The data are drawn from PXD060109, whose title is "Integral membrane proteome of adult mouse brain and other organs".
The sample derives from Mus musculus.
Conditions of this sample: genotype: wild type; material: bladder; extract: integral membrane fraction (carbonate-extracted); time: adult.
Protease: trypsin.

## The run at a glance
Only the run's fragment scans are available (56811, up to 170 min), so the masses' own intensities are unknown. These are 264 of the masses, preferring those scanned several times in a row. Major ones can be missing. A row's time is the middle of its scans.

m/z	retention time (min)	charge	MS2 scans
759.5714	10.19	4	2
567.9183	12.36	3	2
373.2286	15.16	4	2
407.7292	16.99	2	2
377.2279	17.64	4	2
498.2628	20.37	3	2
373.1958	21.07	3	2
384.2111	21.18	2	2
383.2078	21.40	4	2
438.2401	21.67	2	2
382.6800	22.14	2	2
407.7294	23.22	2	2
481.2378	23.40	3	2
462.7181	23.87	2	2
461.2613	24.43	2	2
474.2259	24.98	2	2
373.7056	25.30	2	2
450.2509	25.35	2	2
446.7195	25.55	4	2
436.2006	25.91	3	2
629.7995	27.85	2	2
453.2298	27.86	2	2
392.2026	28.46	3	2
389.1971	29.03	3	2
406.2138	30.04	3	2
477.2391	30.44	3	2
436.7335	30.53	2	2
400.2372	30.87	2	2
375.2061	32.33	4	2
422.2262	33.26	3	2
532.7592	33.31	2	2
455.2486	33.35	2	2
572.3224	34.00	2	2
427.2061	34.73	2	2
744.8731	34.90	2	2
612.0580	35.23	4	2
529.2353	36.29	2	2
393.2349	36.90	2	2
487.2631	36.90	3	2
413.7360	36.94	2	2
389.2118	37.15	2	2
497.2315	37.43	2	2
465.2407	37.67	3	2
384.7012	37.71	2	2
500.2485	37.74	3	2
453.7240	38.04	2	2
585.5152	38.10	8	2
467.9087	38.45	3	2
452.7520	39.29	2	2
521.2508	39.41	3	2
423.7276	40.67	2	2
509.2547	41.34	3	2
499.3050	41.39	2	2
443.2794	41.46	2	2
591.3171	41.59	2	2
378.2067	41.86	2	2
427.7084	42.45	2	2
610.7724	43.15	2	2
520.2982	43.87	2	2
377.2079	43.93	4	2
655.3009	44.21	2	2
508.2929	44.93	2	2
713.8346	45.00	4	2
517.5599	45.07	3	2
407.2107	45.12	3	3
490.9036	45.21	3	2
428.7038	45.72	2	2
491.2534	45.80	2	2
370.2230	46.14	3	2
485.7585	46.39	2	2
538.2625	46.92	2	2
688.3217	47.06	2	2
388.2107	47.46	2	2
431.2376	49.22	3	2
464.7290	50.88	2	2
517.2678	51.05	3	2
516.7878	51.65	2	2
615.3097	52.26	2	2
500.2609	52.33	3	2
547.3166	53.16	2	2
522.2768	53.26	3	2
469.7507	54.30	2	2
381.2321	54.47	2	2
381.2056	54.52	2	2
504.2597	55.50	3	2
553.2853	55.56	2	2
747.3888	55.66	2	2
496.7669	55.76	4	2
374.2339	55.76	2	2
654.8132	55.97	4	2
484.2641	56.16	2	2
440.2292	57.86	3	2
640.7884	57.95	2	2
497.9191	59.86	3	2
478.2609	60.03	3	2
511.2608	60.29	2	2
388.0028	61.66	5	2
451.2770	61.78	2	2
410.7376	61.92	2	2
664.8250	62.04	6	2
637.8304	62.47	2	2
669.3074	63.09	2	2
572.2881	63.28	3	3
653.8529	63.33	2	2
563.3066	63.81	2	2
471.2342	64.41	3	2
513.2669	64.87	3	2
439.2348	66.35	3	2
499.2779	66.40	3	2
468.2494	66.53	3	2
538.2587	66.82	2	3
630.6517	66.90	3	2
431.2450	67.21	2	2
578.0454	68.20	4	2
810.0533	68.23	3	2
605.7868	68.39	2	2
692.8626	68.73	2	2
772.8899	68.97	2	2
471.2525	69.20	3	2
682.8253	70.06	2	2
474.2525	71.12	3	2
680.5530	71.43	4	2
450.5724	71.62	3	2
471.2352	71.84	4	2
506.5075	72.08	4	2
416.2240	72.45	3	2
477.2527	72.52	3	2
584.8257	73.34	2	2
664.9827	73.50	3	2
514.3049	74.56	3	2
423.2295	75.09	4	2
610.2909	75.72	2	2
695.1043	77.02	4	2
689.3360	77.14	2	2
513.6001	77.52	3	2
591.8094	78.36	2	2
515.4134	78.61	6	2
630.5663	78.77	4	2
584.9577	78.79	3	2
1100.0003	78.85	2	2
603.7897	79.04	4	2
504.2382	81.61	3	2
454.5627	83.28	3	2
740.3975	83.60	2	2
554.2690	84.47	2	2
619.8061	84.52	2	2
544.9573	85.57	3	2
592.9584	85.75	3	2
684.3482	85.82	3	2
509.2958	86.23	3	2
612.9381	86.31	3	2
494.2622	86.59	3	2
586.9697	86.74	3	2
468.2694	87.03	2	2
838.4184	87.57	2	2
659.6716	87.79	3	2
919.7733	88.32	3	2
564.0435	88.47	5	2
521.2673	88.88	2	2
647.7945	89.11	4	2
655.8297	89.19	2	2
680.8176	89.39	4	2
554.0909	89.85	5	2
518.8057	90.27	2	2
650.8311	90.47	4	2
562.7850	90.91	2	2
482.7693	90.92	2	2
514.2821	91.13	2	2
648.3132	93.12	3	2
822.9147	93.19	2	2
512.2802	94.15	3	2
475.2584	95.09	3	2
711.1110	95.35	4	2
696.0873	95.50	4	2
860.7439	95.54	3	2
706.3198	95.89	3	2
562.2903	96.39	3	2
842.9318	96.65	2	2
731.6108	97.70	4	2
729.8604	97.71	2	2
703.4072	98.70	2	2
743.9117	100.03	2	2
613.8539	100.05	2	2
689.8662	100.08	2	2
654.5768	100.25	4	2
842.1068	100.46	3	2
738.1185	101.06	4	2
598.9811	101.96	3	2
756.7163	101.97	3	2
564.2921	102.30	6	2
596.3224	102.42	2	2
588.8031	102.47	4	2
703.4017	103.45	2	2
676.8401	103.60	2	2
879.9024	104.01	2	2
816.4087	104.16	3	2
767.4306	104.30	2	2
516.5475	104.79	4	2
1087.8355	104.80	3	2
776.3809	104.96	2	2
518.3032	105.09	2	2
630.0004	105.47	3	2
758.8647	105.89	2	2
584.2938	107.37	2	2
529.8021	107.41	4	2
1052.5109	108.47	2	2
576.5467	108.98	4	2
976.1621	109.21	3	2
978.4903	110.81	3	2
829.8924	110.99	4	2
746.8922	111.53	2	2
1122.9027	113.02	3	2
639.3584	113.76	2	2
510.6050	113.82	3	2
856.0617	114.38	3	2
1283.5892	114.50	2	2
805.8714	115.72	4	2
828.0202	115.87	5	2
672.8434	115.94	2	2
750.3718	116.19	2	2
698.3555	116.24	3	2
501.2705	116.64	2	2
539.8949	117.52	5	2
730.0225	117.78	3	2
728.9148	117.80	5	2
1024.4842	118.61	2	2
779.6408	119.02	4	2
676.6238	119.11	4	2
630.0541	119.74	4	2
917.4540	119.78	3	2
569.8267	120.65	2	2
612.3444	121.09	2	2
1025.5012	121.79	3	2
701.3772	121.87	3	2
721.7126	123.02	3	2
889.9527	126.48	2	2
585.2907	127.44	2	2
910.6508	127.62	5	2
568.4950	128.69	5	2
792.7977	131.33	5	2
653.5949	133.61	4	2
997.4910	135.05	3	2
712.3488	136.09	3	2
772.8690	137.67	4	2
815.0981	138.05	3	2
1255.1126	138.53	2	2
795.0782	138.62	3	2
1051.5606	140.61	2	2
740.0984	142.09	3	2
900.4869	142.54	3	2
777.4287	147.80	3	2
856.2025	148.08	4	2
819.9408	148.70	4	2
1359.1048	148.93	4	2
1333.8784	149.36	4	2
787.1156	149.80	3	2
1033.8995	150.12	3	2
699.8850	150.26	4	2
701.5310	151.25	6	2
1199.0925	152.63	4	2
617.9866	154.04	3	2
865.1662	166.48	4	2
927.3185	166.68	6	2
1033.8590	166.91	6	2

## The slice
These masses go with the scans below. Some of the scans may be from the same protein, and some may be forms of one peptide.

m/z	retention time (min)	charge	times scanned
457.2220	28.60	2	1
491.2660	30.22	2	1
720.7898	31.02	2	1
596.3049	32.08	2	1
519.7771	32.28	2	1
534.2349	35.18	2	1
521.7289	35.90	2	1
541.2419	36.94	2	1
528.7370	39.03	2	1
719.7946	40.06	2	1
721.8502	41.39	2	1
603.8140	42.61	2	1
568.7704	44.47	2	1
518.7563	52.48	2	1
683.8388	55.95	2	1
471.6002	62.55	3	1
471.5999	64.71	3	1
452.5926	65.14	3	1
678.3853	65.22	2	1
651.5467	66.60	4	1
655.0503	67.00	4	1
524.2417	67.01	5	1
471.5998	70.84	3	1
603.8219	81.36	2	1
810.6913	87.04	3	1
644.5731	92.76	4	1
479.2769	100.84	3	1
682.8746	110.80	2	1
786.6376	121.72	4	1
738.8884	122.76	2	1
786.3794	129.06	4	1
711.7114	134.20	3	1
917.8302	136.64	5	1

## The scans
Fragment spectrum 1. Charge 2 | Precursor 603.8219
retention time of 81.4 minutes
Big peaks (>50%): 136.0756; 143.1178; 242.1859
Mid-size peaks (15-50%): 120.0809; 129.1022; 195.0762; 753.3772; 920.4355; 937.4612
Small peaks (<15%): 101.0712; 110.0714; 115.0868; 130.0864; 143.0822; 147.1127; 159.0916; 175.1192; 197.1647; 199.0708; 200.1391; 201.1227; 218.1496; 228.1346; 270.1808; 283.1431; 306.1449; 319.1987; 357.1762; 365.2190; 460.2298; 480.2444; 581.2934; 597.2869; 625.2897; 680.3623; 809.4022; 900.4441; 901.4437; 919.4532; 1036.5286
Proposed sequence: [Carbamidomethyl]-LVQEVTDFAK (prob. 85%); or other (prob. 15%)
Source protein: Albumin (Alb, P07724)
Ions assigned: Imm-Q (101.0712) | Imm-F (120.0809) | y1-18 (129.1022) | y1-17 (130.0864) | a1 (143.1178) | y1 (147.1127) | y2-18 (200.1391) | y2-17 (201.1227) | y2 (218.1496) | int(VQ) (228.1346) | a2 (242.1859) | b2 (270.1808) | int(VQE) (357.1762) | y3 (365.2190) | y8-18^2+ (460.2298) | y4 (480.2444) | y5 (581.2934) | y6 (680.3623) | y7 (809.4022) | y8-18 (919.4532) | y8-17 (920.4355) | y8 (937.4612) | y9 (1036.5286)

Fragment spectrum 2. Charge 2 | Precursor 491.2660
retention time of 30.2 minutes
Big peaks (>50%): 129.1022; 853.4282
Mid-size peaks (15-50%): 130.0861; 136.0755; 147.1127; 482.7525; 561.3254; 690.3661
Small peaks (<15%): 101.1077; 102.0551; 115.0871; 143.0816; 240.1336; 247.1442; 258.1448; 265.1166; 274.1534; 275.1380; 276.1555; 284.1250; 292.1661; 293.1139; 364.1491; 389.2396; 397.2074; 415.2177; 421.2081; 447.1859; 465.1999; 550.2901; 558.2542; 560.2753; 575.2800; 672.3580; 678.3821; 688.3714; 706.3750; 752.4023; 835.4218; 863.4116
Proposed sequence: KYEATLEK (prob. 99%)
Source protein: Albumin (Alb, P07724)
Ions assigned: a1 (101.1077) | Imm-E (102.0551) | y1-18 (129.1022) | y1-17 (130.0861) | Imm-Y (136.0755) | y1 (147.1127) | y2-18 (258.1448) | int(YE-28) (265.1166) | b2-18 (274.1534) | b2-17 (275.1380) | y2 (276.1555) | b2 (292.1661) | int(YE) (293.1139) | int(YEA) (364.1491) | y3 (389.2396) | int(EATL) (415.2177) | b3 (421.2081) | int(YEAT) (465.1999) | prec-17^2+ (482.7525) | y5 (561.3254) | b5-18 (575.2800) | y6-18 (672.3580) | a6 (678.3821) | b6-18 (688.3714) | y6 (690.3661) | b6 (706.3750) | b7 (835.4218) | y7 (853.4282)

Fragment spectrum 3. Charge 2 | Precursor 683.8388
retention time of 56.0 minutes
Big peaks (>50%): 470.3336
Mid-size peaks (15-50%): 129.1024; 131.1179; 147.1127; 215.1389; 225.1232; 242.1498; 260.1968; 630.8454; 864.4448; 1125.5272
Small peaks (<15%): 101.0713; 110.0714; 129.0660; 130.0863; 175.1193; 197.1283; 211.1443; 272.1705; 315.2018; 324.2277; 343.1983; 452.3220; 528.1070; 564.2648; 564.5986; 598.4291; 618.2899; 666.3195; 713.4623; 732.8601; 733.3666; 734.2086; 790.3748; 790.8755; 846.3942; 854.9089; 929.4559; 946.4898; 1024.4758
Proposed sequence: LQTC[Carbamidomethyl]C[Trioxidation]DKPLLK (prob. 90%)
Source protein: Albumin (Alb, P07724)
Ions assigned: Imm-Q (101.0713) | y1-18 (129.1024) | y1-17 (130.0863) | y1 (147.1127) | int(PL) (211.1443) | b2-17 (225.1232) | b2 (242.1498) | y2 (260.1968) | a3 (315.2018) | int(PLL) (324.2277) | b3 (343.1983) | y4-18 (452.3220) | y4 (470.3336) | int(TC[Carbamidomethyl]C[Trioxidation]D) (528.1070) | y5 (598.4291) | y10-18^2+ (618.2899) | y6 (713.4623) | y7 (864.4448) | y8 (1024.4758) | y9 (1125.5272)

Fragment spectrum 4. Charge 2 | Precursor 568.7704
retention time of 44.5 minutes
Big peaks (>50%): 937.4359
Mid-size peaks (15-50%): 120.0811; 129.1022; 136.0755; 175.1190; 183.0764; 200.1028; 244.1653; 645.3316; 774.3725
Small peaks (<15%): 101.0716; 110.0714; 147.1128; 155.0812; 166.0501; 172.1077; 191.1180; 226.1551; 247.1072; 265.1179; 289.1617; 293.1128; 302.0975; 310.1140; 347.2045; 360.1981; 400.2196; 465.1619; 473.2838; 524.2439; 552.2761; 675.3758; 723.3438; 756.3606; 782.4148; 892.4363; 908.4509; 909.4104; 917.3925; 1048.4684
Proposed sequence: AQYED[Carbamidomethyl]IANR (prob. 75%); or other (prob. 25%)
Source protein: Keratin, type II cytoskeletal 8 (Krt8, P11679) (or a close relative), if the peptide is right
Ions assigned: Imm-Q (101.0716) | Imm-Y (136.0755) | a2 (172.1077) | y1 (175.1190) | b2-17 (183.0764) | b2 (200.1028) | int(YE-28) (265.1179) | y2 (289.1617) | int(YE) (293.1128) | int(ED[Carbamidomethyl]) (302.0975) | y3 (360.1981) | int(YED[Carbamidomethyl]) (465.1619) | y4 (473.2838) | y8-18^2+ (524.2439) | y5 (645.3316) | y6-18 (756.3606) | y6 (774.3725) | y7 (937.4359) | y8-17 (1048.4684)

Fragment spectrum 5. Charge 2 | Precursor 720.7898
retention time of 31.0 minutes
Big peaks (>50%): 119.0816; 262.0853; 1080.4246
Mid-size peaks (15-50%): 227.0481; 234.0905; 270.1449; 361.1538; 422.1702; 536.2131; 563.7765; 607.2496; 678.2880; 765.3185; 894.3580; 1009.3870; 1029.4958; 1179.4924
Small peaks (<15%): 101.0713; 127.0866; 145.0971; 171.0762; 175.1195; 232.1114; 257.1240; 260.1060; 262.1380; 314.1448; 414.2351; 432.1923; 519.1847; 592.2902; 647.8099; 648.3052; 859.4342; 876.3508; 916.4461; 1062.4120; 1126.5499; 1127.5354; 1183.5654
Proposed sequence: TC[Carbamidomethyl]VADESAANC[Carbamidomethyl]DK (prob. 99%)
Source protein: Albumin (Alb, P07724)
Ions assigned: int(C[Carbamidomethyl]V-28) (232.1114) | a2 (234.0905) | int(AAN) (257.1240) | int(C[Carbamidomethyl]V) (260.1060) | b2 (262.0853) | y2 (262.1380) | b3 (361.1538) | y3 (422.1702) | b4 (432.1923) | y4-17 (519.1847) | y4 (536.2131) | y5 (607.2496) | y6 (678.2880) | y7 (765.3185) | y8-18 (876.3508) | y8 (894.3580) | y9 (1009.3870) | y10-18 (1062.4120) | y10 (1080.4246) | y11 (1179.4924)

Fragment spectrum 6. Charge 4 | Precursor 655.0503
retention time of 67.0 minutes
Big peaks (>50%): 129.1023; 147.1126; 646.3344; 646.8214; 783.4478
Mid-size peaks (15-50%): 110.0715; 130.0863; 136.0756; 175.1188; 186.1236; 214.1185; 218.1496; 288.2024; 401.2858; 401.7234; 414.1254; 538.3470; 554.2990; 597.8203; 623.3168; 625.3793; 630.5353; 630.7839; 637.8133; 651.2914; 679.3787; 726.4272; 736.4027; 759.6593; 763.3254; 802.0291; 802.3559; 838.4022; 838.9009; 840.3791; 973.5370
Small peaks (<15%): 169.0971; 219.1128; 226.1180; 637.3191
Proposed sequence: VNK[Methyl]EC[Carbamidomethyl]C[Carbamidomethyl]HGDLLEC[Carbamidomethyl]ADDRAELAK (prob. 20%); or VNKE[Methyl]C[Carbamidomethyl]C[Carbamidomethyl]HGDLLEC[Carbamidomethyl]ADDRAELAK (prob. 15%); or other (prob. 65%)
The doubt is over which residue is modified.
Source protein: Albumin (Alb, P07724), if the peptide is right
Ions assigned (top candidate): Imm-H (110.0715) | y1-18 (129.1023) | y1-17 (130.0863) | y1 (147.1126) | a2 (186.1236) | b2 (214.1185) | y2 (218.1496) | y7^2+ (401.7234) | y11-17^2+ (630.7839) | y20^3+ (802.0291) | y15^2+ (838.4022) | y15^2+ M+1 (838.9009)

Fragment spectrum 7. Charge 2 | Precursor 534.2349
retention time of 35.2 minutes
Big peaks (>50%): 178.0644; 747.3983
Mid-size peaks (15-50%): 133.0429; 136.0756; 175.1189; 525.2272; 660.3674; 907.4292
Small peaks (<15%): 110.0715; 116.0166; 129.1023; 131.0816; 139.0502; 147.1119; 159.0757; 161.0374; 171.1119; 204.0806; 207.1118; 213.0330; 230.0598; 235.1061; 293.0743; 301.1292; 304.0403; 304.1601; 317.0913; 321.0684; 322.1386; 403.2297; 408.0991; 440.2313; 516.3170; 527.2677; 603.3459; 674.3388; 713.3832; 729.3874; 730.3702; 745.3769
Proposed sequence: C[Carbamidomethyl]C[Carbamidomethyl]SGSLVER (prob. 99%)
Source protein: Albumin (Alb, P07724)
Ions assigned: a1 (133.0429) | y1 (175.1189) | a2 (293.0743) | y2 (304.1601) | b2 (321.0684) | y3 (403.2297) | b3 (408.0991) | y4 (516.3170) | prec-18^2+ (525.2272) | y5 (603.3459) | y6 (660.3674) | y7-18 (729.3874) | y7-17 (730.3702) | y7 (747.3983) | y8 (907.4292)

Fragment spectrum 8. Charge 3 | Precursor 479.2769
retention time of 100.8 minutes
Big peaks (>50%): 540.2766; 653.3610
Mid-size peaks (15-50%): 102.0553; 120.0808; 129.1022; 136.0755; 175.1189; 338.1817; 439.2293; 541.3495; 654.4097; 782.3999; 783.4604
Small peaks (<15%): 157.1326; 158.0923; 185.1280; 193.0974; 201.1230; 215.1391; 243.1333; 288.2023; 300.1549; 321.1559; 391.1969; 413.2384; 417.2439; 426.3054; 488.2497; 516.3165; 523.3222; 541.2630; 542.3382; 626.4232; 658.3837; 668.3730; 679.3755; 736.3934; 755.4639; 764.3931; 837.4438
Proposed sequence: KLALDIEITTYR (prob. 99%)
Source protein: Keratin, type II cytoskeletal 8 (Krt8, P11679) (or a close relative)
Ions assigned: Imm-E (102.0553) | Imm-Y (136.0755) | int(LA-28) (157.1326) | y1-17 (158.0923) | y1 (175.1189) | int(LA) (185.1280) | int(IT) (215.1391) | int(IE) (243.1333) | int(ALD) (300.1549) | y2-17 (321.1559) | y2 (338.1817) | int(LALD) (413.2384) | b4 (426.3054) | y3 (439.2293) | b5-18 (523.3222) | y4 (540.2766) | y5 (653.3610) | a7 (755.4639) | y6-18 (764.3931) | y6 (782.3999) | b7 (783.4604)

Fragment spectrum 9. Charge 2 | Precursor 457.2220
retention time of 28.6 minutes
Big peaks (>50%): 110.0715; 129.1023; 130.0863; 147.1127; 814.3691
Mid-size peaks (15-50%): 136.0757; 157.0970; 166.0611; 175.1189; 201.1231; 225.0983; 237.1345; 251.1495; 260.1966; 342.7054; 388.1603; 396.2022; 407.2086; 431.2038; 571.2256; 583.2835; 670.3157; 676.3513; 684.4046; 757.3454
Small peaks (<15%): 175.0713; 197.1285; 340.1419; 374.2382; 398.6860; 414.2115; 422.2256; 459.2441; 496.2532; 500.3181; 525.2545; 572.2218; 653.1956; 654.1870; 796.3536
Proposed sequence: VGSSSSSFR (prob. 99%)
Source protein: Keratin, type II cytoskeletal 8 (Krt8, P11679) (or a close relative)
Ions assigned: a2 (129.1023) | b2 (157.0970) | y1 (175.1189) | y8-18^2+ (398.6860) | y4 (496.2532) | y5 (583.2835) | y6 (670.3157) | y7 (757.3454) | y8-18 (796.3536) | y8 (814.3691)

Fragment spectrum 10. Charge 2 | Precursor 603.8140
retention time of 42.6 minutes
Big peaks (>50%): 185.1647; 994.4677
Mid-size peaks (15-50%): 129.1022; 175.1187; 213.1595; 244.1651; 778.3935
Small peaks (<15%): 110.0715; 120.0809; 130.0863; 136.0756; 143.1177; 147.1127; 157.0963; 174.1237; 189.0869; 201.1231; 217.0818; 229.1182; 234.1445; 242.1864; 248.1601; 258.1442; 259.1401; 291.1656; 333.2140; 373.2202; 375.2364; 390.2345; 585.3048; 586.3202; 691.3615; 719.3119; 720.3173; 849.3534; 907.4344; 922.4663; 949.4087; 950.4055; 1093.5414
Proposed sequence: LVSESSD[Carbamidomethyl]VVSK (prob. 65%); or other (prob. 35%)
Source protein: Keratin, type II cytoskeletal 8 (Krt8, P11679) (or a close relative), if the peptide is right
Ions assigned: y1-18 (129.1022) | y1-17 (130.0863) | y1 (147.1127) | a2 (185.1647) | int(SE-28) (189.0869) | b2 (213.1595) | int(SE) (217.0818) | y2 (234.1445) | y3 (333.2140) | y5-18 (586.3202) | y6 (691.3615) | y7 (778.3935) | y8 (907.4344) | y9 (994.4677) | y10 (1093.5414)

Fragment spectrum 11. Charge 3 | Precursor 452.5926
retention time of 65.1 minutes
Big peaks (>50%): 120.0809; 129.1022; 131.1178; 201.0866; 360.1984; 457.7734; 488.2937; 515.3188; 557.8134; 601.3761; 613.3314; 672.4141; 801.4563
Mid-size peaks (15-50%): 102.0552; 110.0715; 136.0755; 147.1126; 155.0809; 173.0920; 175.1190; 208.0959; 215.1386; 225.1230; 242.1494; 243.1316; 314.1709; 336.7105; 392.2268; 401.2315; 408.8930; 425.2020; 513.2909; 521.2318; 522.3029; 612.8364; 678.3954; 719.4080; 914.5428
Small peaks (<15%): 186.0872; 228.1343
Proposed sequence: LQAEIEALKGQR (prob. 99%)
Source protein: Keratin, type II cytoskeletal 8 (Krt8, P11679) (or a close relative)
Ions assigned: Imm-E (102.0552) | int(AE-28) (173.0920) | y1 (175.1190) | int(GQ) (186.0872) | int(AE) (201.0866) | int(EI-28) (215.1386) | b2-17 (225.1230) | b2 (242.1494) | int(EI) (243.1316) | int(AEI) (314.1709) | y6^2+ (336.7105) | y3 (360.1984) | y7-18^2+ (392.2268) | y7^2+ (401.2315) | b4-17 (425.2020) | y8^2+ (457.7734) | y4 (488.2937) | y9-18^2+ (513.2909) | y10^2+ (557.8134) | y5 (601.3761) | y11-18^2+ (612.8364) | y11-17^2+ (613.3314) | y6 (672.4141) | y7 (801.4563) | y8 (914.5428)

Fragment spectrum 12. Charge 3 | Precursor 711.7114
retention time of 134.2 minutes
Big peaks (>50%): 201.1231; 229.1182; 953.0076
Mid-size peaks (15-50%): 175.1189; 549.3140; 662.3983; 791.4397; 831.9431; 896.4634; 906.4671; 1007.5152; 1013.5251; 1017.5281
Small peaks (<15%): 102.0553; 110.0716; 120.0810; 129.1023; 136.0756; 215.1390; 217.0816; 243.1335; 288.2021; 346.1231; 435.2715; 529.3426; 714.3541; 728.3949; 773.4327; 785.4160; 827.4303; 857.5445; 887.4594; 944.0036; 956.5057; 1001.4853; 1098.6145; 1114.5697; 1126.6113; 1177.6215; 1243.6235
Proposed sequence: VELESRLEGLTDEINFLR (prob. 99%)
Source protein: Keratin, type II cytoskeletal 8 (Krt8, P11679) (or a close relative)
Ions assigned: Imm-E (102.0553) | Imm-F (120.0810) | y1 (175.1189) | a2 (201.1231) | int(LT) (215.1390) | int(ES) (217.0816) | b2 (229.1182) | int(EL) (243.1335) | y2 (288.2021) | int(TDE) (346.1231) | y3 (435.2715) | y4 (549.3140) | y5 (662.3983) | y6-18 (773.4327) | y6 (791.4397) | y14^2+ (831.9431) | y15-18^2+ (887.4594) | y15^2+ (896.4634) | y7 (906.4671) | y16-18^2+ (944.0036) | y16^2+ (953.0076) | b8 (956.5057) | y8 (1007.5152) | b9 (1013.5251) | y17^2+ (1017.5281) | a10 (1098.6145) | b10 (1126.6113) | y10 (1177.6215)

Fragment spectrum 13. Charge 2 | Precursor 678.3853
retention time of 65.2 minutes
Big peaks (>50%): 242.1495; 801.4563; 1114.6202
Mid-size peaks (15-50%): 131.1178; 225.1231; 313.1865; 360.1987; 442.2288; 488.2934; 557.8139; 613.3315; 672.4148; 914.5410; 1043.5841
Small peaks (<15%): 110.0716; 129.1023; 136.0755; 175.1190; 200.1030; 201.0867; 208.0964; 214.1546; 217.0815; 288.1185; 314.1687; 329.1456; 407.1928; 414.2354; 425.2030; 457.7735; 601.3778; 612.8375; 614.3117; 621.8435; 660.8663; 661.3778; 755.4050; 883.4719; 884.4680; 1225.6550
The same neutral mass as scan 11, in a different charge state and at about the same time. The peaks in common include that scan's y3, y4, y5, y6, y7, y8, y8^2+ and y10^2+.
Proposed sequence: LQAEIEALKGQR (prob. 99%)
Source protein: Keratin, type II cytoskeletal 8 (Krt8, P11679) (or a close relative)
Ions assigned: y1 (175.1190) | int(QA) (200.1030) | int(AE) (201.0867) | a2 (214.1546) | b2-17 (225.1231) | b2 (242.1495) | b3 (313.1865) | int(AEI) (314.1687) | int(QAE) (329.1456) | y3 (360.1987) | a4 (414.2354) | b4-17 (425.2030) | b4 (442.2288) | y8^2+ (457.7735) | y4 (488.2934) | y10^2+ (557.8139) | y5 (601.3778) | y11-18^2+ (612.8375) | y11-17^2+ (613.3315) | y11^2+ (621.8435) | y6 (672.4148) | y7 (801.4563) | y8 (914.5410) | y9 (1043.5841) | y10 (1114.6202) | y11-17 (1225.6550)

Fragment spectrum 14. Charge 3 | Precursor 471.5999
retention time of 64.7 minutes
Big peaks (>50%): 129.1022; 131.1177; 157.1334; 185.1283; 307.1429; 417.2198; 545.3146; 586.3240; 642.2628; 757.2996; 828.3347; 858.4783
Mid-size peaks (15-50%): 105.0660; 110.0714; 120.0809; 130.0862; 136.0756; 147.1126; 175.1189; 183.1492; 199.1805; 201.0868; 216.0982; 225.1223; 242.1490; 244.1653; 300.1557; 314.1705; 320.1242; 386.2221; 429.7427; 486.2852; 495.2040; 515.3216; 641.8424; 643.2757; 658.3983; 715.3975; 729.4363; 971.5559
Proposed sequence: LQAEIEALK[Carbamidomethyl]GQR (prob. 30%); or other (prob. 70%)
Source protein: Keratin, type II cytoskeletal 8 (Krt8, P11679) (or a close relative), if the peptide is right
Ions assigned: y1 (175.1189) | b2-17 (225.1223) | b2 (242.1490) | int(AEI) (314.1705) | y7^2+ (429.7427) | y8^2+ (486.2852) | y4 (545.3146) | y10^2+ (586.3240) | y11-17^2+ (641.8424) | y5 (658.3983) | y6 (729.4363) | y7 (858.4783) | y8 (971.5559)

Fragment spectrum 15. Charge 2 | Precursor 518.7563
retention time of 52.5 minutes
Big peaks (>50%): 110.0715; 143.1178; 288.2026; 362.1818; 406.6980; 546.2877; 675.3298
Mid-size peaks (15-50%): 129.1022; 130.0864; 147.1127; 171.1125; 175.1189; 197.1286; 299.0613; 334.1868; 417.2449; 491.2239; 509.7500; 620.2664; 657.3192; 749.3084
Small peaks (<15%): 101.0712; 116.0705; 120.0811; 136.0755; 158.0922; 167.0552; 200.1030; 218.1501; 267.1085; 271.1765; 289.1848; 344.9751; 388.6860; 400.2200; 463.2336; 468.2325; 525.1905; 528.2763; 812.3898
Proposed sequence: [Gln->pyro-Glu]-QIHEEEIR (prob. 99%)
Source protein: Keratin, type II cytoskeletal 8 (Krt8, P11679) (or a close relative)
Ions assigned: Imm-Q (101.0712) | Imm-H (110.0715) | y1-17 (158.0922) | y1 (175.1189) | a2 (197.1286) | int(HE) (267.1085) | y2-17 (271.1765) | y2 (288.2026) | a3 (334.1868) | b3 (362.1818) | y3-17 (400.2200) | y6^2+ (406.6980) | y3 (417.2449) | b4 (491.2239) | prec-18^2+ (509.7500) | int(HEEE) (525.1905) | y4-18 (528.2763) | y4 (546.2877) | b5 (620.2664) | y5-18 (657.3192) | y5 (675.3298) | b6 (749.3084) | y6 (812.3898)

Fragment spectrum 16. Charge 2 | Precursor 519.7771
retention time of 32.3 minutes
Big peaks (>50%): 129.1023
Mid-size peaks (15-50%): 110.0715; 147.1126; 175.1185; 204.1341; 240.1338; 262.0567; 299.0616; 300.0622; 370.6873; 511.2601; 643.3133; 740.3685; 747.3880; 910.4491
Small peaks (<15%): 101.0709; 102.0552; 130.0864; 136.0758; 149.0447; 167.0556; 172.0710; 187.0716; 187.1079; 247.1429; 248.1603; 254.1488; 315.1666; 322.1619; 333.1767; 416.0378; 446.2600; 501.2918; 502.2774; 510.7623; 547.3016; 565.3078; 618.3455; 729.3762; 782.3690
Against scan 2, the neutral mass is about 57.02 Da heavier. Shared peaks include scan 2's y1. Shifted by that mass: that scan's y2 to 333.1767, y3 to 446.2600, y5 to 618.3455, y6 to 747.3880, y7 to 910.4491.
Proposed sequence: KYEATLE[Carbamidomethyl]K (prob. 60%); or KYEATLEK[Carbamidomethyl] (prob. 10%); or other (prob. 30%)
The doubt is over which residue is modified.
Source protein: Albumin (Alb, P07724), if the peptide is right
Ions assigned (top candidate): Imm-E (102.0552) | y1-18 (129.1023) | y1-17 (130.0864) | Imm-Y (136.0758) | y1 (147.1126) | y2-18 (315.1666) | y2 (333.1767) | y3 (446.2600) | prec-17^2+ (511.2601) | y5 (618.3455) | y6-18 (729.3762) | y6 (747.3880) | y7 (910.4491)

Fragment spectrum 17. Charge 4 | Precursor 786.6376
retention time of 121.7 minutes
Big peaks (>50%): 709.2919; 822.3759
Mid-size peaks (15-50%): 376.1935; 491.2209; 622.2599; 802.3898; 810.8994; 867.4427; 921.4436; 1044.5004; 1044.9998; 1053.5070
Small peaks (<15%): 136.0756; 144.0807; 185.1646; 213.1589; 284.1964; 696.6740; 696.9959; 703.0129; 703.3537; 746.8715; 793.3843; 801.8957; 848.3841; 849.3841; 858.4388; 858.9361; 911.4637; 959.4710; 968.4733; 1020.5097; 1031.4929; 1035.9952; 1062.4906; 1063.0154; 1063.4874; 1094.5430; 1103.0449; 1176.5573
Proposed sequence: QIHEEEIRELQSQISDTSVVLSMDNSR (prob. 90%)
Source protein: Keratin, type II cytoskeletal 8 (Krt8, P11679) (or a close relative)
Ions assigned: int(VL-28) (185.1646) | int(VL) (213.1589) | y3 (376.1935) | y4 (491.2209) | y5 (622.2599) | b11^2+ (703.3537) | y6 (709.2919) | b12^2+ (746.8715) | b13-18^2+ (801.8957) | b13-17^2+ (802.3898) | b13^2+ (810.8994) | y7 (822.3759) | b14-18^2+ (858.4388) | b14-17^2+ (858.9361) | b14^2+ (867.4427) | y8 (921.4436) | b16-18^2+ (959.4710) | b16^2+ (968.4733) | y9 (1020.5097) | b18-18^2+ (1053.5070) | b19-18^2+ (1103.0449)

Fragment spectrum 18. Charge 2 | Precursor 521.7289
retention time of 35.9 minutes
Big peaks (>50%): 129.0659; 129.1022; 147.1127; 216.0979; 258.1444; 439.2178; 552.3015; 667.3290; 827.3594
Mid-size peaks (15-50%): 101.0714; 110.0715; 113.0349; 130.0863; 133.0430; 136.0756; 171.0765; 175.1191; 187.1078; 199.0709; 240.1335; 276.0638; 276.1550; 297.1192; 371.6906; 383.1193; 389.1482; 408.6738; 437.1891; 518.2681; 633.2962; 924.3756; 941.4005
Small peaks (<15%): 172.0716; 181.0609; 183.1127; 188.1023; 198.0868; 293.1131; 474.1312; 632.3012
Proposed sequence: TNC[Carbamidomethyl]DLYEK (prob. 99%)
Source protein: Albumin (Alb, P07724)
Ions assigned: y1-18 (129.1022) | y1-17 (130.0863) | Imm-C(cam) (133.0430) | Imm-Y (136.0756) | y1 (147.1127) | a2 (188.1023) | b2-18 (198.0868) | b2-17 (199.0709) | b2 (216.0979) | y2-18 (258.1444) | int(C[Carbamidomethyl]D) (276.0638) | y2 (276.1550) | int(YE) (293.1131) | int(C[Carbamidomethyl]DL) (389.1482) | y3 (439.2178) | b4-17 (474.1312) | y4 (552.3015) | y5 (667.3290) | y6 (827.3594) | y7-17 (924.3756) | y7 (941.4005)

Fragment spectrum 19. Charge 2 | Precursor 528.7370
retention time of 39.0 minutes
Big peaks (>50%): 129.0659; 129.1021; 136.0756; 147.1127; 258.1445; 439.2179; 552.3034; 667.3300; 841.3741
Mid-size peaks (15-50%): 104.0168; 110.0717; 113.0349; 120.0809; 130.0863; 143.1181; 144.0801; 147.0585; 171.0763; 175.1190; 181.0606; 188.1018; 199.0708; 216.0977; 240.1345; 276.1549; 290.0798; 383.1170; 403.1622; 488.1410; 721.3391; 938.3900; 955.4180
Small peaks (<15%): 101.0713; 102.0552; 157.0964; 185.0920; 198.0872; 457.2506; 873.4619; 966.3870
Relative to scan 18, the neutral mass is about 14.02 Da heavier. The peaks in common include scan 18's b2, y1, y2, y3, y4 and y5. Shifted by that mass: scan 18's y6 to 841.3741, y7 to 955.4180.
Proposed sequence: TNC[Propionamide]DLYEK (prob. 90%)
Source protein: Albumin (Alb, P07724)
Ions assigned: Imm-E (102.0552) | y1-18 (129.1021) | y1-17 (130.0863) | Imm-Y (136.0756) | y1 (147.1127) | a2 (188.1018) | b2-18 (198.0872) | b2-17 (199.0708) | b2 (216.0977) | y2-18 (258.1445) | y2 (276.1549) | int(C[Propionamide]D) (290.0798) | int(C[Propionamide]DL) (403.1622) | y3 (439.2179) | b4-17 (488.1410) | y4 (552.3034) | y5 (667.3300) | y6 (841.3741) | y7-17 (938.3900) | y7 (955.4180)

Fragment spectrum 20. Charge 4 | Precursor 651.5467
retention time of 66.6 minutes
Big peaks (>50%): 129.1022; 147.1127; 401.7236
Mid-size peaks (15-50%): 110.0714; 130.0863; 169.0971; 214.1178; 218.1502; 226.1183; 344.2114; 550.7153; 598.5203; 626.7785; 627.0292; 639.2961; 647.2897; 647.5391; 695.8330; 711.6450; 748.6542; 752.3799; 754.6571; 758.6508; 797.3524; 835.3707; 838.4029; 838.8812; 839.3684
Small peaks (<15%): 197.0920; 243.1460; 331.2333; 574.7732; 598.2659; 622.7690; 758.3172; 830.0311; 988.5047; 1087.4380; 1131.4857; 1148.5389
Proposed sequence: VNKEC[Carbamidomethyl]C[Carbamidomethyl]HGDLLEC[Carbamidomethyl]ADDRAELAK (prob. 99%)
Source protein: Albumin (Alb, P07724)
Ions assigned: Imm-H (110.0714) | y1-18 (129.1022) | y1-17 (130.0863) | y1 (147.1127) | b2-17 (197.0920) | b2 (214.1178) | y2 (218.1502) | int(NK) (243.1460) | y3 (331.2333) | y6^2+ (344.2114) | y7^2+ (401.7236) | b9^2+ (550.7153) | y10^2+ (574.7732) | y20^4+ (598.2659) | y20^4+ M+1 (598.5203) | y21^4+ (626.7785) | y21^4+ M+1 (627.0292) | y11^2+ (639.2961) | prec-17^4+ (647.2897) | prec-17^4+ M+1 (647.5391) | y12^2+ (695.8330) | y18^3+ (711.6450) | y13^2+ (752.3799) | y19^3+ (754.6571) | b19^3+ (758.3172) | b19^3+ M+1 (758.6508) | y20^3+ (797.3524) | y21^3+ (835.3707) | y15^2+ (838.4029) | y9 (988.5047) | y19^2+ (1131.4857) | y10 (1148.5389)

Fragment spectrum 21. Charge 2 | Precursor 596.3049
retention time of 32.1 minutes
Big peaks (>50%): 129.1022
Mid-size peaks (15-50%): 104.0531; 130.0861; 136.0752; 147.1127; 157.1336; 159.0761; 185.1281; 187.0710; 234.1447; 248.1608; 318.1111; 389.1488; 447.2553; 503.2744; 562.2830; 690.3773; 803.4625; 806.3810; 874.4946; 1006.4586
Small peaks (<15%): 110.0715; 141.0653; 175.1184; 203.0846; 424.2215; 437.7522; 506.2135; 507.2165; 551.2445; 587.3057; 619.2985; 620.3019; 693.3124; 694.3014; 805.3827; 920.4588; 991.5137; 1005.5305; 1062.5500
Proposed sequence: GEMAIKDAQTK (prob. 99%)
Source protein: Keratin, type II cytoskeletal 8 (Krt8, P11679) (or a close relative)
Ions assigned: Imm-M (104.0531) | y1-18 (129.1022) | y1-17 (130.0861) | y1 (147.1127) | int(AI-28) (157.1336) | a2 (159.0761) | int(AI) (185.1281) | b2 (187.0710) | int(MA) (203.0846) | y2 (248.1608) | b3 (318.1111) | b4 (389.1488) | y8^2+ (437.7522) | y4 (447.2553) | y9^2+ (503.2744) | y5 (562.2830) | prec-18^2+ (587.3057) | y6 (690.3773) | y7 (803.4625) | y8 (874.4946) | y9 (1005.5305)

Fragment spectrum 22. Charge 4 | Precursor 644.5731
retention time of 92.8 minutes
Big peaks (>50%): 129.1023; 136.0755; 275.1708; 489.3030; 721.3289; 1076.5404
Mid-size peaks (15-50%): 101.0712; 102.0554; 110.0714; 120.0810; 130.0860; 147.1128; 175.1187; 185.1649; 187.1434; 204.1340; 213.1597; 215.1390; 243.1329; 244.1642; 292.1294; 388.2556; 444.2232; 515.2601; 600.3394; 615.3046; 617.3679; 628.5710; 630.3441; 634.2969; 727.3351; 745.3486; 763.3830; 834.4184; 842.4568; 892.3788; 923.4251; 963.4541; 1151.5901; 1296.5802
Proposed sequence: SRAEAETM[Oxidation]YQIKYEELQTLAGK (prob. 99%)
Source protein: Keratin, type II cytoskeletal 8 (Krt8, P11679) (or a close relative)
Ions assigned: Imm-Q (101.0712) | Imm-E (102.0554) | y1-18 (129.1023) | y1-17 (130.0860) | Imm-Y (136.0755) | y1 (147.1128) | int(TL-28) (187.1434) | y2 (204.1340) | int(TL) (215.1390) | int(EL) (243.1329) | y3 (275.1708) | int(YQ) (292.1294) | y4 (388.2556) | b4 (444.2232) | y5 (489.3030) | b5 (515.2601) | y6-17 (600.3394) | y6 (617.3679) | prec-64^4+ (628.5710) | b7-18 (727.3351) | b7 (745.3486) | y14^2+ (842.4568) | b8 (892.3788) | b15^2+ (923.4251) | y10 (1151.5901) | b11 (1296.5802)

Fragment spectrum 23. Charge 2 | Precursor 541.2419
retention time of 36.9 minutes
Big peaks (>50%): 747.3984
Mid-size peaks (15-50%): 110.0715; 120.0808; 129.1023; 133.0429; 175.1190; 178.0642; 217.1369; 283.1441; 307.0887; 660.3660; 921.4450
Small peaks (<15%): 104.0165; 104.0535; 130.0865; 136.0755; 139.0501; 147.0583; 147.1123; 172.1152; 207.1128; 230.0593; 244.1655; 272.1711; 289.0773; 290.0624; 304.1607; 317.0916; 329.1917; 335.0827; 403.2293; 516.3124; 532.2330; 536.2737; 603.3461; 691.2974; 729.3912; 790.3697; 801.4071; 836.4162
Against scan 7, the neutral mass is about 14.01 Da heavier. Shared peaks include scan 7's y1, y2, y3, y4, y5, y6 and y7. Moved by the same mass: that scan's b2 to 335.0827, y8 to 921.4450.
Proposed sequence: C[Carbamidomethyl]C[Propionamide]SGSLVER (prob. 90%)
Source protein: Albumin (Alb, P07724)
Ions assigned: a1 (133.0429) | y1 (175.1190) | y2 (304.1607) | a2 (307.0887) | b2 (335.0827) | y3 (403.2293) | y4 (516.3124) | prec-18^2+ (532.2330) | y5 (603.3461) | y6 (660.3660) | y7-18 (729.3912) | y7 (747.3984) | y8 (921.4450)

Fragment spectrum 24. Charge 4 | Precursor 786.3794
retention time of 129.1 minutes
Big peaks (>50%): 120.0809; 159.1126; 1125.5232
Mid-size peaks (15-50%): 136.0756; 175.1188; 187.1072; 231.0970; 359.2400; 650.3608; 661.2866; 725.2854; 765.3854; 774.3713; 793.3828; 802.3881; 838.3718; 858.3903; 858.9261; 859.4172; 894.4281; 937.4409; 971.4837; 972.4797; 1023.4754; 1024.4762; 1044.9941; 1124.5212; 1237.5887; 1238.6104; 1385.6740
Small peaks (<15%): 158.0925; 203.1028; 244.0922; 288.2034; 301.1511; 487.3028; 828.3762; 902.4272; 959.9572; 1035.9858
Proposed sequence: [Gln->pyro-Glu]-QIHEEEIRELQSQISDTSVVLSM[Oxidation]DNSR (prob. 90%)
Source protein: Keratin, type II cytoskeletal 8 (Krt8, P11679) (or a close relative)
Ions assigned: y1-17 (158.0925) | y1 (175.1188) | y6-64 (661.2866) | y6 (725.2854) | y7-64 (774.3713) | b13-18^2+ (793.3828) | b13^2+ (802.3881) | y7 (838.3718) | b14^2+ (858.9261) | y8 (937.4409) | b16^2+ (959.9572) | b18-18^2+ (1044.9941)
Probably co-isolated: SVNESLNNLFITEEDYQALR (3+, m/z 785.72): b2 (187.1072) | y2 (288.2034) | b3 (301.1511) | y3 (359.2400) | y5 (650.3608) | y6 (765.3854) | b8 (858.3903) | y7 (894.4281) | b9 (971.4837) | y8 (1023.4754) | y9 (1124.5212)

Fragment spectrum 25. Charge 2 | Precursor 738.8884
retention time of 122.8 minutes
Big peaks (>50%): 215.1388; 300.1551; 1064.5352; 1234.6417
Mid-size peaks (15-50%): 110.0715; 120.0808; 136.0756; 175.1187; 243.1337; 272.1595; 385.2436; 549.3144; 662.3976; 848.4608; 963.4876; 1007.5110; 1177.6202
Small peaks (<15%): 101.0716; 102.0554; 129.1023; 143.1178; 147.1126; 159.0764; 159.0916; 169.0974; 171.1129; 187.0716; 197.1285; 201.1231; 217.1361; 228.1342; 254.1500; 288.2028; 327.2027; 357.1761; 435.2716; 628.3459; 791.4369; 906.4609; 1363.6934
Against scan 12, this peptide measures about 656.35 Da lighter. Recurring here: that scan's y1, y2, y3, y4 and y5. Shifted by that mass: that scan's b8 to 300.1551 (b3 here).
Proposed sequence: LEGLTDE[Carbamidomethyl]INFLR (prob. 60%); or LEGLTD[Carbamidomethyl]EINFLR (prob. 15%); or other (prob. 25%)
The doubt is over which residue is modified.
Source protein: Keratin, type II cytoskeletal 8 (Krt8, P11679) (or a close relative), if the peptide is right
Ions assigned (top candidate): Imm-E (102.0554) | Imm-F (120.0808) | int(GL-28) (143.1178) | int(EG-28) (159.0764) | int(GL) (171.1129) | y1 (175.1187) | int(EG) (187.0716) | a2 (215.1388) | int(IN) (228.1342) | b2 (243.1337) | a3 (272.1595) | y2 (288.2028) | b3 (300.1551) | y3 (435.2716) | y4 (549.3144) | y5 (662.3976) | y6 (848.4608) | y7 (963.4876) | y8 (1064.5352) | y9 (1177.6202) | y10 (1234.6417) | y11 (1363.6934)

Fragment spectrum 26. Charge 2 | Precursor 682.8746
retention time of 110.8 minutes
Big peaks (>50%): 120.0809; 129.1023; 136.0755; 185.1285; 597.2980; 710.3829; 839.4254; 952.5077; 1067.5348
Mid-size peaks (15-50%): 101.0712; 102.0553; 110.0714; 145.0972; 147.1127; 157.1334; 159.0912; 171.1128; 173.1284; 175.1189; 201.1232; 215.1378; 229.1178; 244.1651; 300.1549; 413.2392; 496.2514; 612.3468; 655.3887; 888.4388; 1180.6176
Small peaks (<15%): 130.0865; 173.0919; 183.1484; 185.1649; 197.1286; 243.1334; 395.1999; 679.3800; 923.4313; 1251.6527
Proposed sequence: none found

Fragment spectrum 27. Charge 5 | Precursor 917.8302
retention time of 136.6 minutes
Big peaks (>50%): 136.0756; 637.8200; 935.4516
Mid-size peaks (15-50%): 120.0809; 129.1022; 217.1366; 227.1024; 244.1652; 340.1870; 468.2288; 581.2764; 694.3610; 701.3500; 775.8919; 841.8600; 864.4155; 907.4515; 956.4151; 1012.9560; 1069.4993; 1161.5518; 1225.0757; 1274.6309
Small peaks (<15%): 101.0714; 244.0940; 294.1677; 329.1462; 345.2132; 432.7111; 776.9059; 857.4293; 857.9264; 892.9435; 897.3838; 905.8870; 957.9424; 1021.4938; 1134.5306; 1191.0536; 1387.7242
Proposed sequence: RHPYFYAPELLYYAEQYNEILTQC[Propionamide]C[Carbamidomethyl]AEADKESC[Carbamidomethyl]LTPK (prob. 65%); or other (prob. 35%)
Source protein: Albumin (Alb, P07724), if the peptide is right
Ions assigned: Imm-Q (101.0714) | Imm-F (120.0809) | y1-18 (129.1022) | Imm-Y (136.0756) | int(PE) (227.1024) | int(NE) (244.0940) | y2 (244.1652) | b2 (294.1677) | int(AEQ) (329.1462) | int(PEL) (340.1870) | y3 (345.2132) | b6^2+ (432.7111) | b7^2+ (468.2288) | b9^2+ (581.2764) | b10^2+ (637.8200) | b11^2+ (694.3610) | b5 (701.3500) | b12^2+ (775.8919) | y14^2+ (841.8600) | b13^2+ (857.4293) | b13^2+ M+1 (857.9264) | b6 (864.4155) | b14^2+ (892.9435) | y15-17^2+ (897.3838) | y15^2+ (905.8870) | a7 (907.4515) | b7 (935.4516) | y16^2+ (956.4151) | y17^2+ (1012.9560) | b16^2+ (1021.4938) | y18^2+ (1069.4993) | b9 (1161.5518) | b10 (1274.6309) | b11 (1387.7242)

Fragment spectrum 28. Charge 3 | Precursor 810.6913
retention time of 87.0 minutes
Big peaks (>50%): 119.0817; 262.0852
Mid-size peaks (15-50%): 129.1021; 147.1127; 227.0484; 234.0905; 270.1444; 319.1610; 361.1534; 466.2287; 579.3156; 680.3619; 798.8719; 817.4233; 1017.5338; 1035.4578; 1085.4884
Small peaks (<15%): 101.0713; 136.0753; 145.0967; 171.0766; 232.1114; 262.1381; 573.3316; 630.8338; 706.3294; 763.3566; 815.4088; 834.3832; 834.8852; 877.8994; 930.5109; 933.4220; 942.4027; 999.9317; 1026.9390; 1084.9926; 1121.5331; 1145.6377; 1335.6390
Compared with scan 5, this peptide measures about 989.49 Da heavier. The peaks in common include scan 5's b2, b3 and y2.
Proposed sequence: TC[Carbamidomethyl]VADESAANC[Trioxidation]DKSLHTLFGDK (prob. 90%)
Source protein: Albumin (Alb, P07724)
Ions assigned: y1-18 (129.1021) | y1 (147.1127) | a2 (234.0905) | b2 (262.0852) | y2 (262.1381) | y3 (319.1610) | b3 (361.1534) | y4 (466.2287) | y5 (579.3156) | y11^2+ (630.8338) | y6 (680.3619) | y12^2+ (706.3294) | y13^2+ (763.3566) | y14^2+ (798.8719) | y7 (817.4233) | y15^2+ (834.3832) | y15^2+ M+1 (834.8852) | y16^2+ (877.8994) | y8 (930.5109) | y17-18^2+ (933.4220) | y18^2+ (999.9317) | y9 (1017.5338) | y19-17^2+ (1026.9390) | y19^2+ (1035.4578) | y20^2+ (1084.9926) | y20^2+ M+1 (1085.4884) | y10 (1145.6377)

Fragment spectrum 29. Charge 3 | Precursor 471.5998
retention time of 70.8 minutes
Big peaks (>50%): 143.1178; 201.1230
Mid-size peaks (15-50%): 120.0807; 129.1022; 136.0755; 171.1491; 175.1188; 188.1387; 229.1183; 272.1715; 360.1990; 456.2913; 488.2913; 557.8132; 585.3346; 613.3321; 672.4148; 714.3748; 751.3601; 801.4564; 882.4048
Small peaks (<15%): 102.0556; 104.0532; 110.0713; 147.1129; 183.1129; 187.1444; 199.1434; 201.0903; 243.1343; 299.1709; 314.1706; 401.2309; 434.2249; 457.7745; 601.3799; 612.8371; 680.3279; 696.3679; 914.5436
Relative to scan 13, this peptide measures about 57.02 Da heavier. Shared peaks include that scan's y3, y4, y5, y6, y7, y8, y8^2+ and y10^2+. Shifted by that mass: scan 13's b2 to 299.1709.
Proposed sequence: [Carbamidomethyl]-LQAEIEALKGQR (prob. 70%); or other (prob. 30%)
Source protein: Keratin, type II cytoskeletal 8 (Krt8, P11679) (or a close relative), if the peptide is right
Ions assigned: Imm-E (102.0556) | a1 (143.1178) | y1 (175.1188) | b2 (299.1709) | int(AEI) (314.1706) | y3 (360.1990) | y7^2+ (401.2309) | y8^2+ (457.7745) | y4 (488.2913) | y10^2+ (557.8132) | y5 (601.3799) | y11-18^2+ (612.8371) | y11-17^2+ (613.3321) | y6 (672.4148) | y7 (801.4564) | y8 (914.5436)

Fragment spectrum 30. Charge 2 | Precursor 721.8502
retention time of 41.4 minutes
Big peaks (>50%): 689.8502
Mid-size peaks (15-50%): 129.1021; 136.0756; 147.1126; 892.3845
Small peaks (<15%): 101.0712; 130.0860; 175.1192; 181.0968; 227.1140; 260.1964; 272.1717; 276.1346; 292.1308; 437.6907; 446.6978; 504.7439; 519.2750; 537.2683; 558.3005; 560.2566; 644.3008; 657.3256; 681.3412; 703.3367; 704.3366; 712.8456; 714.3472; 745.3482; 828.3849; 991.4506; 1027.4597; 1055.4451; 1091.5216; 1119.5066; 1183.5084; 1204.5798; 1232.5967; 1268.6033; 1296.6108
Against scan 22, this peptide measures about 1132.58 Da lighter. Shared peaks include scan 22's b7, b8 and y1.
Proposed sequence: SRAEAETM[Oxidation]YQIK (prob. 99%)
Source protein: Keratin, type II cytoskeletal 8 (Krt8, P11679) (or a close relative)
Ions assigned: Imm-Q (101.0712) | y1-18 (129.1021) | y1-17 (130.0860) | Imm-Y (136.0756) | y1 (147.1126) | b2-17 (227.1140) | y2 (260.1964) | b8-18^2+ (437.6907) | b8^2+ (446.6978) | b6 (644.3008) | prec-64^2+ (689.8502) | prec-18^2+ (712.8456) | b7 (745.3482) | b8-64 (828.3849) | b8 (892.3845) | b9-64 (991.4506) | a9 (1027.4597) | b9 (1055.4451) | b10-64 (1119.5066) | b10 (1183.5084) | b11-64 (1232.5967) | a11 (1268.6033) | b11 (1296.6108)

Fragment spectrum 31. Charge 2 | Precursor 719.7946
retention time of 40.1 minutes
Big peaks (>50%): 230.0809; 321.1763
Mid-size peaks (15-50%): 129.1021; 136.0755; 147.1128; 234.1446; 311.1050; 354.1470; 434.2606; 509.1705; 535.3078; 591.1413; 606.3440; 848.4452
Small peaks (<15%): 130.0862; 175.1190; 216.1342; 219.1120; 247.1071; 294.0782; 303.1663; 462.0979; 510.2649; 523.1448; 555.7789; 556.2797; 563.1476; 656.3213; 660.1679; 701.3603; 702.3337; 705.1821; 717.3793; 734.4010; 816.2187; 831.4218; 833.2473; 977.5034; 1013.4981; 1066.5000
Proposed sequence: YM[Oxidation]C[Trioxidation]ENQATISSK (prob. 90%)
Source protein: Albumin (Alb, P07724)
Ions assigned: y1-18 (129.1021) | y1-17 (130.0862) | Imm-Y (136.0755) | y1 (147.1128) | y2-18 (216.1342) | y2 (234.1446) | b2-64 (247.1071) | y3-18 (303.1663) | b2 (311.1050) | y3 (321.1763) | y4 (434.2606) | b3 (462.0979) | int(C[Trioxidation]ENQ) (523.1448) | y5 (535.3078) | a4 (563.1476) | b4 (591.1413) | y6 (606.3440) | b5 (705.1821) | y7-17 (717.3793) | y7 (734.4010) | b6-17 (816.2187) | y8-17 (831.4218) | b6 (833.2473) | y8 (848.4452)

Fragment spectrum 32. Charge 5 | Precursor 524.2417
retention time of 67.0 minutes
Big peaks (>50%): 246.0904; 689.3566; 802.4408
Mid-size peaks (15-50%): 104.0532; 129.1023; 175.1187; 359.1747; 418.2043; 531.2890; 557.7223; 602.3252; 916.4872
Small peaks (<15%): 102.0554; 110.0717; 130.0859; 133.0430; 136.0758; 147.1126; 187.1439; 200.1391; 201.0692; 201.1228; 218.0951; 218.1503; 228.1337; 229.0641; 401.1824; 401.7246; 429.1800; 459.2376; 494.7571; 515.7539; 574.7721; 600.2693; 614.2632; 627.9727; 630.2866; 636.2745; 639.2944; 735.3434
Proposed sequence: VNK[Methyl]EC[Carbamidomethyl]C[Carbamidomethyl]HGDLLEC[Carbamidomethyl]ADDRAELAK (prob. 15%); or VNKE[Methyl]C[Carbamidomethyl]C[Carbamidomethyl]HGDLLEC[Carbamidomethyl]ADDRAELAK (prob. 10%); or VNKEC[Carbamidomethyl]C[Carbamidomethyl]HGD[Methyl]LLEC[Carbamidomethyl]ADDRAELAK (prob. 10%); or other (prob. 65%)
The doubt is over which residue is modified.
Source protein: Albumin (Alb, P07724), if the peptide is right
Ions assigned (top candidate): Imm-E (102.0554) | Imm-H (110.0717) | y1-18 (129.1023) | y1-17 (130.0859) | Imm-C(cam) (133.0430) | y1 (147.1126) | y2-18 (200.1391) | y2-17 (201.1228) | y2 (218.1503) | y7^2+ (401.7246) | y8^2+ (459.2376) | y9^2+ (494.7571) | b9^2+ (557.7223) | y10^2+ (574.7721) | b10^2+ (614.2632) | y11-18^2+ (630.2866) | y11^2+ (639.2944) | y7 (802.4408)

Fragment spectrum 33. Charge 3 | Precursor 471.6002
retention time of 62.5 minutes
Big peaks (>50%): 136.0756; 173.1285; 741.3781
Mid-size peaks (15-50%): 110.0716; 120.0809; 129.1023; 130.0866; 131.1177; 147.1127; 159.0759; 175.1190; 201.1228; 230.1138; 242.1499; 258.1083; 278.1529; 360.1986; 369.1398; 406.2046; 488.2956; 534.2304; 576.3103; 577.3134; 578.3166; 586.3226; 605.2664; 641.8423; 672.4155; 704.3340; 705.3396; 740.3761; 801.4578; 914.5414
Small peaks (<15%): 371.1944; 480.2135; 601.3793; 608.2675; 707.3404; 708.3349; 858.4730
Relative to scan 13, the neutral mass is about 57.02 Da heavier. The peaks in common include scan 13's b2, y1, y3, y4, y5, y6, y7 and y8. Moved by the same mass, divided by the ion's charge: scan 13's y10^2+ to 586.3226.
Proposed sequence: LQAE[Carbamidomethyl]IEALKGQR (prob. 70%); or other (prob. 30%)
Source protein: Keratin, type II cytoskeletal 8 (Krt8, P11679) (or a close relative), if the peptide is right
Ions assigned: y1 (175.1190) | b2 (242.1499) | y3 (360.1986) | int(AE[Carbamidomethyl]I) (371.1944) | y4 (488.2956) | y10^2+ (586.3226) | y5 (601.3793) | y11-17^2+ (641.8423) | y6 (672.4155) | b6 (741.3781) | y7 (801.4578) | y8 (914.5414)

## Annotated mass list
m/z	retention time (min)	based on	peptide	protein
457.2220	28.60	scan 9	VGSSSSSFR	Krt8 (or a close relative)
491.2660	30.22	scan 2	KYEATLEK	Alb
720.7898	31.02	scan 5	TC[Carbamidomethyl]VADESAANC[Carbamidomethyl]DK	Alb
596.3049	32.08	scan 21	GEMAIKDAQTK	Krt8 (or a close relative)
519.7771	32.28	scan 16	KYEATLE[Carbamidomethyl]K (uncertain)	Alb, if the peptide is right
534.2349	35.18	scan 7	C[Carbamidomethyl]C[Carbamidomethyl]SGSLVER	Alb
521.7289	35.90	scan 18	TNC[Carbamidomethyl]DLYEK	Alb
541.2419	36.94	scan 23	C[Carbamidomethyl]C[Propionamide]SGSLVER	Alb
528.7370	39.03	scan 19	TNC[Propionamide]DLYEK	Alb
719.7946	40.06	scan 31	YM[Oxidation]C[Trioxidation]ENQATISSK	Alb
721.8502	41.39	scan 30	SRAEAETM[Oxidation]YQIK	Krt8 (or a close relative)
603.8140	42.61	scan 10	LVSESSD[Carbamidomethyl]VVSK (uncertain)	Krt8 (or a close relative), if the peptide is right
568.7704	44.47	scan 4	AQYED[Carbamidomethyl]IANR (uncertain)	Krt8 (or a close relative), if the peptide is right
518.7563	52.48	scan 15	[Gln->pyro-Glu]-QIHEEEIR	Krt8 (or a close relative)
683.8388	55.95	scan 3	LQTC[Carbamidomethyl]C[Trioxidation]DKPLLK	Alb
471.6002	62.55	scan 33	LQAE[Carbamidomethyl]IEALKGQR (uncertain)	Krt8 (or a close relative), if the peptide is right
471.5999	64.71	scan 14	LQAEIEALK[Carbamidomethyl]GQR (only a guess)	Krt8 (or a close relative), if the peptide is right
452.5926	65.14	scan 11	LQAEIEALKGQR	Krt8 (or a close relative)
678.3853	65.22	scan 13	LQAEIEALKGQR	Krt8 (or a close relative)
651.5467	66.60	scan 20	VNKEC[Carbamidomethyl]C[Carbamidomethyl]HGDLLEC[Carbamidomethyl]ADDRAELAK	Alb
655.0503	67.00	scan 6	VNK[Methyl]EC[Carbamidomethyl]C[Carbamidomethyl]HGDLLEC[Carbamidomethyl]ADDRAELAK (only a guess)	Alb, if the peptide is right
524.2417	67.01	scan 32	VNK[Methyl]EC[Carbamidomethyl]C[Carbamidomethyl]HGDLLEC[Carbamidomethyl]ADDRAELAK (only a guess)	Alb, if the peptide is right
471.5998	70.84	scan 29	[Carbamidomethyl]-LQAEIEALKGQR (uncertain)	Krt8 (or a close relative), if the peptide is right
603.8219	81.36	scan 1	[Carbamidomethyl]-LVQEVTDFAK	Alb
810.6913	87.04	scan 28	TC[Carbamidomethyl]VADESAANC[Trioxidation]DKSLHTLFGDK	Alb
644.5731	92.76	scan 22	SRAEAETM[Oxidation]YQIKYEELQTLAGK	Krt8 (or a close relative)
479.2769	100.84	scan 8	KLALDIEITTYR	Krt8 (or a close relative)
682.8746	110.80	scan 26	unknown	-
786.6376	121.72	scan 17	QIHEEEIRELQSQISDTSVVLSMDNSR	Krt8 (or a close relative)
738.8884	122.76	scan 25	LEGLTDE[Carbamidomethyl]INFLR (uncertain)	Krt8 (or a close relative), if the peptide is right
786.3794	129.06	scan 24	[Gln->pyro-Glu]-QIHEEEIRELQSQISDTSVVLSM[Oxidation]DNSR	Krt8 (or a close relative)
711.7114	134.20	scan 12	VELESRLEGLTDEINFLR	Krt8 (or a close relative)
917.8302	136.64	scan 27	RHPYFYAPELLYYAEQYNEILTQC[Propionamide]C[Carbamidomethyl]AEADKESC[Carbamidomethyl]LTPK (uncertain)	Alb, if the peptide is right

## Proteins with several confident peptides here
- Scans 1, 2, 3, 5, 7, 18, 19, 20, 23, 28 and 31: 9 peptides of Albumin (Alb, P07724). These scans cover residues 66-97, 265-309, 376-383, 414-421 and 500-508 of its 608 residues. Scans 6, 16, 27 and 32 may belong here too.
- Scans 8, 9, 11, 12, 13, 15, 17, 21, 22, 24 and 30: 9 peptides of Keratin, type II cytoskeletal 8 (Krt8, P11679). These scans cover residues 41-49, 214-258, 280-301, 323-334, 348-358 and 387-398 of its 490 residues. Scans 4, 10, 14, 25, 29 and 33 may belong here too.